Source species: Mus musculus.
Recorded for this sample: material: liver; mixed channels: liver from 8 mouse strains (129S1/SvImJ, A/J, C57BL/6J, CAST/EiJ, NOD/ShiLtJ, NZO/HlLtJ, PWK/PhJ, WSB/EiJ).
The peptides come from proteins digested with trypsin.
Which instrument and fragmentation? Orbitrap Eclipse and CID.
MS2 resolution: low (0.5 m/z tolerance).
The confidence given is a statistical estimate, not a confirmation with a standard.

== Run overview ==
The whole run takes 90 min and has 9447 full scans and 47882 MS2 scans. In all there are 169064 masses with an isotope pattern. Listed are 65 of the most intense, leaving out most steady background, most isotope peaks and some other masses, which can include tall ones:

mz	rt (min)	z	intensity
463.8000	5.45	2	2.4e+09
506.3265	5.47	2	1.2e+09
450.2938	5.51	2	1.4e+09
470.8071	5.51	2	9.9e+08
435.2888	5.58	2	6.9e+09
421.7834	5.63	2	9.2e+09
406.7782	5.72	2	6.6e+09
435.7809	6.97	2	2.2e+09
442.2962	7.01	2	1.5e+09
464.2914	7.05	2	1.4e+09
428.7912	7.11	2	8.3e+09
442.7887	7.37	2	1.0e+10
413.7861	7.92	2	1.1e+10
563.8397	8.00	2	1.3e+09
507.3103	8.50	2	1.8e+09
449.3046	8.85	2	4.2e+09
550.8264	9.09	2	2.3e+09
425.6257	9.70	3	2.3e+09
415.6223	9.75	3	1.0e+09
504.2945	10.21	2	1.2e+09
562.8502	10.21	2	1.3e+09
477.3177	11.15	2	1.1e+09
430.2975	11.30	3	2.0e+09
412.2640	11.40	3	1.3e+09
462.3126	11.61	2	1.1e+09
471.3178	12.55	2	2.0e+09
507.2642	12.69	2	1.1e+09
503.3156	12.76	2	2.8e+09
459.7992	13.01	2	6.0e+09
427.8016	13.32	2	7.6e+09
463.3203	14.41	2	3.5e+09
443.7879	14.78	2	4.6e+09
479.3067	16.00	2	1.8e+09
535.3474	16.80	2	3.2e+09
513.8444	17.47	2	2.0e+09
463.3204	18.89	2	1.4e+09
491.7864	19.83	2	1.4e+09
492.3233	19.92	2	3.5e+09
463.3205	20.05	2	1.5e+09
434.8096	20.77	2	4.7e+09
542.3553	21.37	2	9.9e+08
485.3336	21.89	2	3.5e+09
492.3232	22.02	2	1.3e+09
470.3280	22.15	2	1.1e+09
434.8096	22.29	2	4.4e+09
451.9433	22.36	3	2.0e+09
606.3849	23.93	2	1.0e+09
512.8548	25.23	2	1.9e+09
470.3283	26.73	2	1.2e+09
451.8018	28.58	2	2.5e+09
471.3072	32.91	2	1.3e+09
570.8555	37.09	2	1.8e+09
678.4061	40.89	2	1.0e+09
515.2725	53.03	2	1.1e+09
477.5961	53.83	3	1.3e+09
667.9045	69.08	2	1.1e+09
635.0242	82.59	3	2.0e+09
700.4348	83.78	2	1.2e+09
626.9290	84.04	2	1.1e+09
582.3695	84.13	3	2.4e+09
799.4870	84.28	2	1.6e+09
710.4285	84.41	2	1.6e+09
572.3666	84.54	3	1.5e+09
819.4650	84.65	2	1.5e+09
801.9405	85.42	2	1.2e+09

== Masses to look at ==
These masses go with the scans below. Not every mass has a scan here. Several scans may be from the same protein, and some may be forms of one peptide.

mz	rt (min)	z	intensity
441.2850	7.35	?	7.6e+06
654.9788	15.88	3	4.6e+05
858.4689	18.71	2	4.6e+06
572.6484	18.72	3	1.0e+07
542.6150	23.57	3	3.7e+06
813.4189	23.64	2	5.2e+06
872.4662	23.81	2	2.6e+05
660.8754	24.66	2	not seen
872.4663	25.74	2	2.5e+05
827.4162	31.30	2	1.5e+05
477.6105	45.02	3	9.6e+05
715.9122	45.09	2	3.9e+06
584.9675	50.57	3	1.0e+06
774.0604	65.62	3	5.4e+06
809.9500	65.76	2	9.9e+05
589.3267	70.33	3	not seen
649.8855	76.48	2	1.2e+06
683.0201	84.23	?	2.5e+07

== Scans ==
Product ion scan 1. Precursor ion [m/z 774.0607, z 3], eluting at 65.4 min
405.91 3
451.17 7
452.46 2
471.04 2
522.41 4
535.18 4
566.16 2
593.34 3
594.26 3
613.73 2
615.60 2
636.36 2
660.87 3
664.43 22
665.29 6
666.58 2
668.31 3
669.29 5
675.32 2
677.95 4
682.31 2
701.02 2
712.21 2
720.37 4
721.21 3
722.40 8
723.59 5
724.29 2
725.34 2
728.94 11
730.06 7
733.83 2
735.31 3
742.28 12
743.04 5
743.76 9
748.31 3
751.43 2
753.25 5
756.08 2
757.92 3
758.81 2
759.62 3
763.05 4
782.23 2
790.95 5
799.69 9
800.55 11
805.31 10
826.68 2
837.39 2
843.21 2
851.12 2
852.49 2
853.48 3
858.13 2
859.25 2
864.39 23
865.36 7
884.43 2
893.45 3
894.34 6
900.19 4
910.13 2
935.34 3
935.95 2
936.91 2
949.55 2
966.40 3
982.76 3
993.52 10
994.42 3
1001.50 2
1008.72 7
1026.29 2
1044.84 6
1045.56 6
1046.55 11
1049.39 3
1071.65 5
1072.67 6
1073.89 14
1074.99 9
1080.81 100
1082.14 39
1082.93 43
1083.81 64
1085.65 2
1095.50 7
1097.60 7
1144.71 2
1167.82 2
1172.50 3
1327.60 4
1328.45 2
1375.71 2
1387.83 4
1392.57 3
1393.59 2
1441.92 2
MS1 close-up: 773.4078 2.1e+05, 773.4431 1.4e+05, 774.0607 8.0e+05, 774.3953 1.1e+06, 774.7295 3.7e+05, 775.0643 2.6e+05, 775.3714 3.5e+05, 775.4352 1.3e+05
Call: [TMTpro]-TETVEEPLEEDEAAK[TMTpro] with a sodium ion in place of a proton (+21.982 Da); the site is not settled (confidence 0.40)
Source protein: Endoplasmin (Hsp90b1, P08113), if the peptide is right
Fragment assignments:
864.39	b5 or b12 2+
664.43	y9 2+
742.28	b10 2+
728.94	y10 2+
993.52	b6
799.69	b11 2+
722.40	y4
451.17	y1
723.59	y4 isotope
522.41	y2
1327.60	y9
535.18	b2
994.42	b6 isotope
966.40	y6
893.45	y13 2+
735.31	b4
1328.45	y9 isotope
636.36	b3

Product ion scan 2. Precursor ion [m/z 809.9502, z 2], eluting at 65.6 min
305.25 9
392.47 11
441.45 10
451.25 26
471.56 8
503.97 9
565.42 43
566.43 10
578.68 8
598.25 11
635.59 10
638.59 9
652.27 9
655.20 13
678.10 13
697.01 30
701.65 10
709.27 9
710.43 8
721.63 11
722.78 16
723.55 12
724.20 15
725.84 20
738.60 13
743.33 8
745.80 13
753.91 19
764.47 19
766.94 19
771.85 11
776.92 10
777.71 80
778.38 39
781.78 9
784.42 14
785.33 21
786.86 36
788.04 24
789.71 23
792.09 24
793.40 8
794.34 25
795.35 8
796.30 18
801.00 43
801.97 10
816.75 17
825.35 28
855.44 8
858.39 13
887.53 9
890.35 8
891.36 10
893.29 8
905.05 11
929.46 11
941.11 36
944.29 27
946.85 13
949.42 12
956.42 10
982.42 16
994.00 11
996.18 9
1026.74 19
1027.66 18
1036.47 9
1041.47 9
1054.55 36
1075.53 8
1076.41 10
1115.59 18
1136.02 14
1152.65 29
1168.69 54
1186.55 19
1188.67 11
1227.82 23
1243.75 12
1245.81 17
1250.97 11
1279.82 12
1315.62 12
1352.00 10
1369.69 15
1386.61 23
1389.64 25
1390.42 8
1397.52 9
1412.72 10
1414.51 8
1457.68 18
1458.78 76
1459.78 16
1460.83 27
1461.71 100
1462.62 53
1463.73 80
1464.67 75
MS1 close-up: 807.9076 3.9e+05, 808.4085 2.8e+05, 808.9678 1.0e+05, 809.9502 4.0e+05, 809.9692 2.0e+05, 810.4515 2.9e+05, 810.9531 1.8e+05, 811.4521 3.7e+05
Call: [TMTpro]-SGT[Formyl]SEFLNK[TMTpro] (confidence 0.35)
Source protein: Endoplasmin (Hsp90b1, P08113), if the peptide is right
Fragment assignments:
1168.69	b8
565.42	y2
801.00	precursor-H2O 2+
1054.55	b7
825.35	y4
451.25	y1
794.34	b5
566.43	y2 isotope
1041.47	y6
1036.47	b7-H2O
795.35	b5 isotope

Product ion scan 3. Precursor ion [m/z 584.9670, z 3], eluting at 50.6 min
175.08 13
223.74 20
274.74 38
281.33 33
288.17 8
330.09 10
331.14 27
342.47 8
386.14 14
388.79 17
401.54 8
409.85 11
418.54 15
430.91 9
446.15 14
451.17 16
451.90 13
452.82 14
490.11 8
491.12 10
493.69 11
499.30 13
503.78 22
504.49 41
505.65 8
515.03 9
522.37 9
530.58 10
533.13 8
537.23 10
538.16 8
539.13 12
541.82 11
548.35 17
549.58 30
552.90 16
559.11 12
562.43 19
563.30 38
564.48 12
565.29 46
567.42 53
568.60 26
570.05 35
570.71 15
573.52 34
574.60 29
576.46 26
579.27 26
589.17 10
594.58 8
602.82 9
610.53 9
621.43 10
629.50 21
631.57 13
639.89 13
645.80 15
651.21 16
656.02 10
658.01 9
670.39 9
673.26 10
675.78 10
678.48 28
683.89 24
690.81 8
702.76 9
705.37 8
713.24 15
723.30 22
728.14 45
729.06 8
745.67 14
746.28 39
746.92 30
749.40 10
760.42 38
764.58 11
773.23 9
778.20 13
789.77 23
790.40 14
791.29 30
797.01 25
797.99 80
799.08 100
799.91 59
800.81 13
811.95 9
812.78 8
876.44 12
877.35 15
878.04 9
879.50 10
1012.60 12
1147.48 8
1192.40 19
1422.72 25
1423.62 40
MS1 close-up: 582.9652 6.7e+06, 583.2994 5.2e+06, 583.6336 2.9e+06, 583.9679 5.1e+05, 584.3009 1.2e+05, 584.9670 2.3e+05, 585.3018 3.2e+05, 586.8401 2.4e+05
Call: [TMTpro]-IGGVDMVTDDDRR (confidence 0.99)
Source protein: Fatty acid synthase (Fasn, P19096)
Fragment assignments:
504.49	y8 2+
746.28	b5
281.33	y4 2+
331.14	y2
1422.72	b11
789.77	b12 2+
223.74	y3 2+
1192.40	b9
877.35	b6
446.15	y3
175.08	y1
639.89	y11 2+
876.44	y7

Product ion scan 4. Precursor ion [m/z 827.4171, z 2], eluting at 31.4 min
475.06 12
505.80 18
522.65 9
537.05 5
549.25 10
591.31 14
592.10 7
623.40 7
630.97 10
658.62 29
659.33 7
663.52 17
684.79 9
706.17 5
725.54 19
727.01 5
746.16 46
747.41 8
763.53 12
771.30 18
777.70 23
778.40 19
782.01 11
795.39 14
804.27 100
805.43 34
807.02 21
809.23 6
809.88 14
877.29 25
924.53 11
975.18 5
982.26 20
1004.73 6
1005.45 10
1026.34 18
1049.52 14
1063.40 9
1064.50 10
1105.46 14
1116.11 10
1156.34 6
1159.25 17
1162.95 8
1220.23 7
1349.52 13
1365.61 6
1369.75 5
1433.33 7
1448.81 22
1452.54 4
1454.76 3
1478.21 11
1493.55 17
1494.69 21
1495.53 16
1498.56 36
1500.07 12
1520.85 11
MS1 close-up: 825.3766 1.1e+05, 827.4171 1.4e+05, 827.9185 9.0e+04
Call: [TMTpro]-EDTQVADVTTS[Formyl]R (confidence 0.15); else [TMTpro]-EDTQVADVT[Formyl]TSR (confidence 0.10); else [TMTpro]-EDTQVADVTT[Formyl]SR (confidence 0.10)
Same sequence; the site is what is uncertain.
Source protein: Fatty acid synthase (Fasn, P19096), if the peptide is right
Fragment assignments, assuming the first:
877.29	b5
778.40	b4
591.31	y5
1105.46	y10
549.25	b2
1063.40	b7
1004.73	y9
706.17	y6

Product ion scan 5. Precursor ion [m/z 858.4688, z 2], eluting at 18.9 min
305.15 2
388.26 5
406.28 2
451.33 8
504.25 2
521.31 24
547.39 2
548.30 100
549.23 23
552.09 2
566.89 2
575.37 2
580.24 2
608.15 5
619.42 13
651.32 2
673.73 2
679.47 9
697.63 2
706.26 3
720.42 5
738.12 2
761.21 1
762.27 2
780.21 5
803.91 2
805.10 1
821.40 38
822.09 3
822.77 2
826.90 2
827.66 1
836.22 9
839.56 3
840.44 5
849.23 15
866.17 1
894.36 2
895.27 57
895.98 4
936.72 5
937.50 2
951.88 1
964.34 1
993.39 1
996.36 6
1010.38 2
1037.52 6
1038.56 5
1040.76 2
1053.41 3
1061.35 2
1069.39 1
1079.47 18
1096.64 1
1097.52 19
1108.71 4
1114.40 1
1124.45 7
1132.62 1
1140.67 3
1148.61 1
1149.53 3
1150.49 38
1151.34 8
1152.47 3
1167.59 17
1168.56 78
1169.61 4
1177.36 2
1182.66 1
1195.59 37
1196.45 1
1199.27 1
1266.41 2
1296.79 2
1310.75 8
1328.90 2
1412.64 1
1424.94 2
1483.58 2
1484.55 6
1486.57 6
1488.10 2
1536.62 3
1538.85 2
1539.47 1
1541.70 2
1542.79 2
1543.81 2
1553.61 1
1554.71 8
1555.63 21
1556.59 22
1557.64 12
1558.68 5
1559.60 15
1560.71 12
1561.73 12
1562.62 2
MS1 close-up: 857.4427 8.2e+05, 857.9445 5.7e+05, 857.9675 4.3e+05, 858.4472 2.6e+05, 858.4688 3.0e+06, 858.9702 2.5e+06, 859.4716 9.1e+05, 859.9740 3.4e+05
Call: [TMTpro]-TDSATDTTAPK[TMTpro] (confidence 0.99)
Source protein: Fatty acid synthase (Fasn, P19096)
Fragment assignments:
548.30	y2
1168.56	b9
895.27	b6
1150.49	b9-H2O
821.40	y5
1195.59	y9
521.31	b2
549.23	y2 isotope
1097.52	b8
1079.47	b8-H2O
849.23	precursor-H2O 2+
619.42	y3
679.47	b4
451.33	y1
1151.34	b9-H2O isotope
1310.75	y10
1037.52	y7
996.36	b7
936.72	y6
720.42	y4
608.15	b3
1038.56	y7 isotope
780.21	b5
1169.61	b9 isotope
1108.71	y8
580.24	a3
762.27	b5-H2O
651.32	a4
1196.45	y9 isotope

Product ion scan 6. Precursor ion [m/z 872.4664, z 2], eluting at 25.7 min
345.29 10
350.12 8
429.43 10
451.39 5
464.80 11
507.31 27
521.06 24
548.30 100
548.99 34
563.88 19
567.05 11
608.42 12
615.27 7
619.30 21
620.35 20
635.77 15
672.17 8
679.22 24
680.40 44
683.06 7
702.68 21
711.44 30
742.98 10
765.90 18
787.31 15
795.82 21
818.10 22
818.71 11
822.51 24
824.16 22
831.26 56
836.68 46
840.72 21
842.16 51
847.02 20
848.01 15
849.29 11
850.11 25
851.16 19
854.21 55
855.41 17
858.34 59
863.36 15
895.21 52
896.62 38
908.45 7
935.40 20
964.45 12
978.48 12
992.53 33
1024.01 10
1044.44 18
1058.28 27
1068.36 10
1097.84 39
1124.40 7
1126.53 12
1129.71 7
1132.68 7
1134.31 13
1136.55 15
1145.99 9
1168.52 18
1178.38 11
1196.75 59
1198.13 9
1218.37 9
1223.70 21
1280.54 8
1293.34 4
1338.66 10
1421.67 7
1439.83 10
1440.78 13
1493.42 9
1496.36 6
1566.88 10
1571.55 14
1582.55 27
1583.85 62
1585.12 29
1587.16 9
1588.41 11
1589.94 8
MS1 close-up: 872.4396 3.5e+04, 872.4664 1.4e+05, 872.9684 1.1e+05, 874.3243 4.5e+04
Call: [TMTpro]-TDSATDT[Formyl]TAPK[TMTpro] (confidence 0.50); else [TMTpro]-TDSATDTT[Formyl]APK[TMTpro] (confidence 0.40)
Same sequence; the site is what is uncertain.
Source protein: Fatty acid synthase (Fasn, P19096)
Fragment assignments, assuming the first:
548.30	y2
895.21	b6
521.06	b2
679.22	b4
1223.70	y9
619.30	y3
863.36	precursor-H2O 2+
1136.55	y8
608.42	b3
964.45	y6
849.29	y5
1178.38	b9-H2O
1338.66	y10
451.39	y1
1293.34	b10

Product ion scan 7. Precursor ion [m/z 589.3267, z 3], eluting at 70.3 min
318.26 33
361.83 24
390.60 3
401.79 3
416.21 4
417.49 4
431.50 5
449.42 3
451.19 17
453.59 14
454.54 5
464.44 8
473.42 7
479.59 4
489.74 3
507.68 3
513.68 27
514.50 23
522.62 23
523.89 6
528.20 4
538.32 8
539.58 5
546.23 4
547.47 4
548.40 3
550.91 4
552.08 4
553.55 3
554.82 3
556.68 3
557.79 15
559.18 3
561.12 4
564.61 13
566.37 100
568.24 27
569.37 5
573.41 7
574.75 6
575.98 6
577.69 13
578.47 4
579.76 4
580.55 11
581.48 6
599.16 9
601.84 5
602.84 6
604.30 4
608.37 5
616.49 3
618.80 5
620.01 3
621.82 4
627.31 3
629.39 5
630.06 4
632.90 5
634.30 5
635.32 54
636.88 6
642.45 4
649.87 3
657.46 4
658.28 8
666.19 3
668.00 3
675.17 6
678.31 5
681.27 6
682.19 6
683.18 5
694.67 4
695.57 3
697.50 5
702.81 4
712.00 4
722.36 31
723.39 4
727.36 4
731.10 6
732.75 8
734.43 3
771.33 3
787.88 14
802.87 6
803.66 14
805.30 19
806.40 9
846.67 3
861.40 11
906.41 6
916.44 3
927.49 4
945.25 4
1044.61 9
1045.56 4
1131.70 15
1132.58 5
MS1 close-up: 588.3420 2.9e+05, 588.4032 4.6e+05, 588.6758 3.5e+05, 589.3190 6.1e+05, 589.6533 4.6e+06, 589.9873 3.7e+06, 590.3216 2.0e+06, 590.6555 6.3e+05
Call: [TMTpro]-STSFMSVSPSK[TMTpro] (confidence 0.99)
Source protein: DEP domain-containing mTOR-interacting protein (Deptor, Q570Y9)
Fragment assignments:
566.37	b8 2+
635.32	y3
318.26	y3 2+
722.36	y4
513.68	b7-H2O 2+
361.83	y4 2+
522.62	b7 2+
451.19	y1
1131.70	b8
580.55	b3
1044.61	b7
658.28	b10 2+
538.32	y2
581.48	b3 isotope
1132.58	b8 isotope
1045.56	b7 isotope
723.39	y4 isotope
727.36	b4

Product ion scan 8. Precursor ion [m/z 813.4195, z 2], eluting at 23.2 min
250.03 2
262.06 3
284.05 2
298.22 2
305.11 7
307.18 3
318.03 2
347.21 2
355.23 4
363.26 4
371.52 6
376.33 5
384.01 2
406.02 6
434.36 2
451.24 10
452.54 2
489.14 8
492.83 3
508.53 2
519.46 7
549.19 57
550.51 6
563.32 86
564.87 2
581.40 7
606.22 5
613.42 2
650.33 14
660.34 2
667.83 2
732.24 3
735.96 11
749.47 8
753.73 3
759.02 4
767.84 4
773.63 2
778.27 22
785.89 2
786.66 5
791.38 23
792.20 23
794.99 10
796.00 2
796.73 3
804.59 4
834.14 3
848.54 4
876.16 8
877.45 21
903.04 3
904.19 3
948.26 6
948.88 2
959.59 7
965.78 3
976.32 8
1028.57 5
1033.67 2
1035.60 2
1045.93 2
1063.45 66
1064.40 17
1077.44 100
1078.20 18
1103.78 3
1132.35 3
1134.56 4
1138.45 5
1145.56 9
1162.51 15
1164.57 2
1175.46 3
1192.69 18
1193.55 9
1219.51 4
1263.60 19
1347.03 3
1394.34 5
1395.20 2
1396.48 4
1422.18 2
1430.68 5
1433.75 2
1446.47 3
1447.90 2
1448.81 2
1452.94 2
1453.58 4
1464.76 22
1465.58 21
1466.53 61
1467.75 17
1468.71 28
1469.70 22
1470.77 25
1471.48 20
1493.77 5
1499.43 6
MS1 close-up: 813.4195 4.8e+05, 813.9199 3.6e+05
Call: [TMTpro]-EDTQVADVTTSR (confidence 0.99)
Source protein: Fatty acid synthase (Fasn, P19096)
Fragment assignments:
1077.44	y10
563.32	y5
1063.45	b7
549.19	b2
778.27	b4
877.45	b5
1263.60	b9
1192.69	y11
1064.40	b7 isotope
1162.51	b8
650.33	b3
1145.56	b8-NH3
1193.55	y11 isotope
749.47	y7
363.26	y3
848.54	y8
1134.56	a8
262.06	y2
732.24	y7-NH3
1175.46	y11-NH3
660.34	y6-H2O
1433.75	b11-H2O

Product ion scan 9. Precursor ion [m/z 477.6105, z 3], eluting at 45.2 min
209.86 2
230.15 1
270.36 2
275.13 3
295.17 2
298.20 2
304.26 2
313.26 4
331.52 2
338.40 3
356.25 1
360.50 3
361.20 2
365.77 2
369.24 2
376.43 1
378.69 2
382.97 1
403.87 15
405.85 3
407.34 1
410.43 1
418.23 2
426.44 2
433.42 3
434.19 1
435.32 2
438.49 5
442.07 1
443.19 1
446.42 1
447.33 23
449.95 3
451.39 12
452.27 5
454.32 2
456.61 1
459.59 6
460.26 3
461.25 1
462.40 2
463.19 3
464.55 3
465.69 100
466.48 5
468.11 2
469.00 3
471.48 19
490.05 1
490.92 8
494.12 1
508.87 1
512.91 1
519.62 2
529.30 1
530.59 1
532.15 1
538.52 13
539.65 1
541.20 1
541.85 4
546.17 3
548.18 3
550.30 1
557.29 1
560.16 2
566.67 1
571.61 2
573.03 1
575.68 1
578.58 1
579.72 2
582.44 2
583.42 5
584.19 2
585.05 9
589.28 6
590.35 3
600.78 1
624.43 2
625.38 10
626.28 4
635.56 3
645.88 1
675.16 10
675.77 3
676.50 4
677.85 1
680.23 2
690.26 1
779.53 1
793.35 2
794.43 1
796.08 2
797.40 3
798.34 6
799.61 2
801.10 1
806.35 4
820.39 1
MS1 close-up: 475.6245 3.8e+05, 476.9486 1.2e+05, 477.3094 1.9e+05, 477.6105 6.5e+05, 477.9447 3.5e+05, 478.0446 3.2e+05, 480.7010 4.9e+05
Call: [TMTpro]-LQEMSSK[TMTpro] (confidence 0.99)
Source protein: Fatty acid synthase (Fasn, P19096)
Fragment assignments:
447.33	b5 2+
403.87	b4 2+
538.52	y2
451.39	y1
675.16	b3
625.38	y3
452.27	y1 isotope
806.35	b4
626.28	y3 isotope
378.69	y4 2+
539.65	y2 isotope

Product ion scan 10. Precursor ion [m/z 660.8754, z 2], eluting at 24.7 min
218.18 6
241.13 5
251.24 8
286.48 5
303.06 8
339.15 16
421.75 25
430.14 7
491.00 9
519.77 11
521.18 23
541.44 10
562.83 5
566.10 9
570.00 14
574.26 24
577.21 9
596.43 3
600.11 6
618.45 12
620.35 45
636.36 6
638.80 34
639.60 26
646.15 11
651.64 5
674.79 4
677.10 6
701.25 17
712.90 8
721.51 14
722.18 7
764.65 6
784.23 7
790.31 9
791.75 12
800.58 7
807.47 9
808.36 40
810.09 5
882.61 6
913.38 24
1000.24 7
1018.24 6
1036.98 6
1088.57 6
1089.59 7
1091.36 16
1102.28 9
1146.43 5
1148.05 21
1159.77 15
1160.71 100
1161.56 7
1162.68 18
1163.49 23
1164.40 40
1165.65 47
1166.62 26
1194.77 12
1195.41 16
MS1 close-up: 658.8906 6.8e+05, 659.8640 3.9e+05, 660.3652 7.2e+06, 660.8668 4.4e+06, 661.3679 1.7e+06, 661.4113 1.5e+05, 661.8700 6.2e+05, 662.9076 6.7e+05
Call: [TMTpro]-SEVTSPIQR (confidence 0.99)
Source protein: Pleckstrin homology domain containing, family A member 5 (Plekha5, E9Q6H8)
Fragment assignments:
620.35	b3
808.36	b5
521.18	b2
701.25	y6
790.31	b5-H2O
303.06	y2
1146.43	b8

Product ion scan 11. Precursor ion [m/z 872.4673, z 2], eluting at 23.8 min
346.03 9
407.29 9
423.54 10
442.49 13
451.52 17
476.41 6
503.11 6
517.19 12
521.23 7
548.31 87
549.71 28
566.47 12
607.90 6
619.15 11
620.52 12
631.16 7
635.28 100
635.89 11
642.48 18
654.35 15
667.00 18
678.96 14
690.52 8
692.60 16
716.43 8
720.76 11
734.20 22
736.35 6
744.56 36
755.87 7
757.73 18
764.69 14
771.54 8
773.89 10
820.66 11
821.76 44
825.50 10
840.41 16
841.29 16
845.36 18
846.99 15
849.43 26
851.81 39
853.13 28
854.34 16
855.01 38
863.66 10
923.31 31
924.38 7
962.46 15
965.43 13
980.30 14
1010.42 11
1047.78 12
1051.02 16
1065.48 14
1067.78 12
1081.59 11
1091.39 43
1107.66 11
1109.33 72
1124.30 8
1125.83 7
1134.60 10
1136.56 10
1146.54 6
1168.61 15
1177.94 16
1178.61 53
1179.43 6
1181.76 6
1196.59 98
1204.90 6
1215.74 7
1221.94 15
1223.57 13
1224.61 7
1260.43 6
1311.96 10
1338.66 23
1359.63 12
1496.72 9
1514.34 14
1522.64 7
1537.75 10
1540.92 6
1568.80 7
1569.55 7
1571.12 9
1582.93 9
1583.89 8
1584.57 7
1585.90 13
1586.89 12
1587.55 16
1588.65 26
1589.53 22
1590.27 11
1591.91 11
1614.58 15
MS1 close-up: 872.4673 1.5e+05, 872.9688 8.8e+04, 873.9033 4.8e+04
Against scan 5, the neutral mass is about 28.00 Da heavier. Shared peaks include that scan's b2, y1, y2 and y5. Shifted by that mass: scan 5's b6 to 923.31, b9 to 1196.59, y7 to 1065.48, y8 to 1136.56, y9 to 1223.57.
Call: [TMTpro]-TDSAT[Formyl]DTTAPK[TMTpro] (confidence 0.80); else [TMTpro]-TDSATDT[Formyl]TAPK[TMTpro] (confidence 0.05)
Same sequence; the site is what is uncertain.
Source protein: Fatty acid synthase (Fasn, P19096)
Fragment assignments, assuming the first:
1196.59	b9
548.31	y2
1178.61	b9-H2O
821.76	y5
923.31	b6
1338.66	y10
451.52	y1
1065.48	y7
1223.57	y9
1107.66	b8-H2O
1136.56	y8
863.66	precursor-H2O 2+
1224.61	y9 isotope
521.23	b2
924.38	b6 isotope
1179.43	b9-H2O isotope
503.11	b2-H2O

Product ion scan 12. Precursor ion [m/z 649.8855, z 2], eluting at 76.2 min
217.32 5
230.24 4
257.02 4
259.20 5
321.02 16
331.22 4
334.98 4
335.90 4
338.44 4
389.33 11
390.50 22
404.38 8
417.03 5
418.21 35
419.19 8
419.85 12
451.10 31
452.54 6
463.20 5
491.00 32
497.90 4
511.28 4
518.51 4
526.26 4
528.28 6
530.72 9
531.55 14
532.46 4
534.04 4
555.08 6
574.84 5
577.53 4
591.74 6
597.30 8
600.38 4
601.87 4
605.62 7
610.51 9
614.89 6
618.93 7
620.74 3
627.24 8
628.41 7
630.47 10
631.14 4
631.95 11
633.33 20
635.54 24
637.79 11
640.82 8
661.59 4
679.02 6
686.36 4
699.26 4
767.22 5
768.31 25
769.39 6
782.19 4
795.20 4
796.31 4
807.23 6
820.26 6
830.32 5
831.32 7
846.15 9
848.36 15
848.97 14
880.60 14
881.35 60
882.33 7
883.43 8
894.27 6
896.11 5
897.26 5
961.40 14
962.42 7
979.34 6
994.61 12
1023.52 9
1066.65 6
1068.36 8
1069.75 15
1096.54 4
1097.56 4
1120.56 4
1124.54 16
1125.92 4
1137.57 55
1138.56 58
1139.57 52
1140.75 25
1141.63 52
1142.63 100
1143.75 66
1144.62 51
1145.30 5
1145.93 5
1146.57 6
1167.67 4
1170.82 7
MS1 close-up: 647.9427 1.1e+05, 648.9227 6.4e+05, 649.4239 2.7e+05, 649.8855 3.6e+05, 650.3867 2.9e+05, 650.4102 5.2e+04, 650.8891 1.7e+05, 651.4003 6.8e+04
Call: [TMTpro]-IITSELYR (confidence 0.50)
Source protein: Translation initiation factor eIF2B subunit epsilon (Eif2b5, Q8CHW4), if the peptide is right
Fragment assignments:
881.35	y7
418.21	b1
451.10	y3
768.31	y6
1124.54	b7
321.02	y2-NH3
848.36	b5
961.40	b6
640.82	precursor-H2O 2+
419.19	b1 isotope
962.42	b6 isotope
882.33	y7 isotope
769.39	y6 isotope
830.32	b5-H2O
1096.54	a7

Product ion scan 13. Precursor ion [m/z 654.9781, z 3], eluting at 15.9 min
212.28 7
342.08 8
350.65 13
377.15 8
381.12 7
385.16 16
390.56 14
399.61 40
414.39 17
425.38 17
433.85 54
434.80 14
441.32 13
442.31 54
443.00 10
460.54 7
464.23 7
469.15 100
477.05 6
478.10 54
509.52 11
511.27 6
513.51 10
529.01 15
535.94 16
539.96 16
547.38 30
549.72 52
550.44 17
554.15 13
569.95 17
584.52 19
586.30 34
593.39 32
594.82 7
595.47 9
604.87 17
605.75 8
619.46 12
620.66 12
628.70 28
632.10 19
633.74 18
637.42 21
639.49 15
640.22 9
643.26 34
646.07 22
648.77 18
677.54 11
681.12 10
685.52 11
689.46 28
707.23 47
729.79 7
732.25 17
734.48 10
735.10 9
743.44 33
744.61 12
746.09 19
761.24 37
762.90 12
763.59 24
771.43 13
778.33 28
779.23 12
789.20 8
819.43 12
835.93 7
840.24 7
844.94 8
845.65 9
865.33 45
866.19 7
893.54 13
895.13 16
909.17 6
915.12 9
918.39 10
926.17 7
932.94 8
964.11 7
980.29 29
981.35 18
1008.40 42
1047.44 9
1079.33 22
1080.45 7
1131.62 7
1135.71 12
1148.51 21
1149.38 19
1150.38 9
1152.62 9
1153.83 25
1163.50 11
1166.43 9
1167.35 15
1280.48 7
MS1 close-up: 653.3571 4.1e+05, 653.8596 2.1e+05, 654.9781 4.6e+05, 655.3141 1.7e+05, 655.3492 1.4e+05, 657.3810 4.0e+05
Call: [TMTpro]-HSGPNSADS[Formyl]ANDGFVR (confidence 0.45); else [TMTpro]-HSGPNS[Formyl]ADSANDGFVR (confidence 0.15)
Same sequence; the site is what is uncertain.
Source protein: Heterogeneous nuclear ribonucleoprotein F (Hnrnpf, Q9Z2X1), if the peptide is right
Fragment assignments, assuming the first:
442.31	b1
478.10	y4
707.23	y6
1008.40	y9
399.61	b5 2+
761.24	y15 2+
586.30	b3
743.44	b12 2+
593.39	y5 or b9 2+
689.46	y13 2+
778.33	y7
628.70	b10 2+
1079.33	y10
535.94	b8 2+
895.13	b15 2+
893.54	y8
779.23	y7 isotope
1166.43	y11
845.65	b14 2+
1080.45	y10 isotope
1280.48	y12
511.27	b2-H2O

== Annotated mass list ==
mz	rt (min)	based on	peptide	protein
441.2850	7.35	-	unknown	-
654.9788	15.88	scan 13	[TMTpro]-HSGPNSADS[Formyl]ANDGFVR (only a guess)	Hnrnpf, if the peptide is right
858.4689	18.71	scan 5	[TMTpro]-TDSATDTTAPK[TMTpro]	Fasn
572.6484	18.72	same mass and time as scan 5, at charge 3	[TMTpro]-TDSATDTTAPK[TMTpro]	Fasn
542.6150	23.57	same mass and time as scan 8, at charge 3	[TMTpro]-EDTQVADVTTSR	Fasn
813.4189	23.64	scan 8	[TMTpro]-EDTQVADVTTSR	Fasn
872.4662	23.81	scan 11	[TMTpro]-TDSAT[Formyl]DTTAPK[TMTpro] (site uncertain)	Fasn
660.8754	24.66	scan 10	[TMTpro]-SEVTSPIQR	Plekha5
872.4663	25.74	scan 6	[TMTpro]-TDSATDT[Formyl]TAPK[TMTpro] (site uncertain)	Fasn
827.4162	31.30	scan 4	[TMTpro]-EDTQVADVTTS[Formyl]R (only a guess)	Fasn, if the peptide is right
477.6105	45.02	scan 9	[TMTpro]-LQEMSSK[TMTpro]	Fasn
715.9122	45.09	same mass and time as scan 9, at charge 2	[TMTpro]-LQEMSSK[TMTpro]	Fasn
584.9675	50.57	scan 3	[TMTpro]-IGGVDMVTDDDRR	Fasn
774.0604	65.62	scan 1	[TMTpro]-TETVEEPLEEDEAAK[TMTpro] plus a sodium ion in place of a proton (+21.982 Da), site not determined (only a guess)	Hsp90b1, if the peptide is right
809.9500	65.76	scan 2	[TMTpro]-SGT[Formyl]SEFLNK[TMTpro] (only a guess)	Hsp90b1, if the peptide is right
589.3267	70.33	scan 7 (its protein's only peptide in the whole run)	[TMTpro]-STSFMSVSPSK[TMTpro]	Deptor (rests on one peptide)
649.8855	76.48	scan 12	[TMTpro]-IITSELYR (uncertain)	Eif2b5, if the peptide is right
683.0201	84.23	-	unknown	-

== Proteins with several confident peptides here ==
- Scans 3, 5, 6, 8, 9 and 11: 4 peptides of Fatty acid synthase (Fasn, P19096). These scans cover residues 27-39, 1072-1083 and 2181-2198 of its 2504 residues. Scan 4 may belong here too.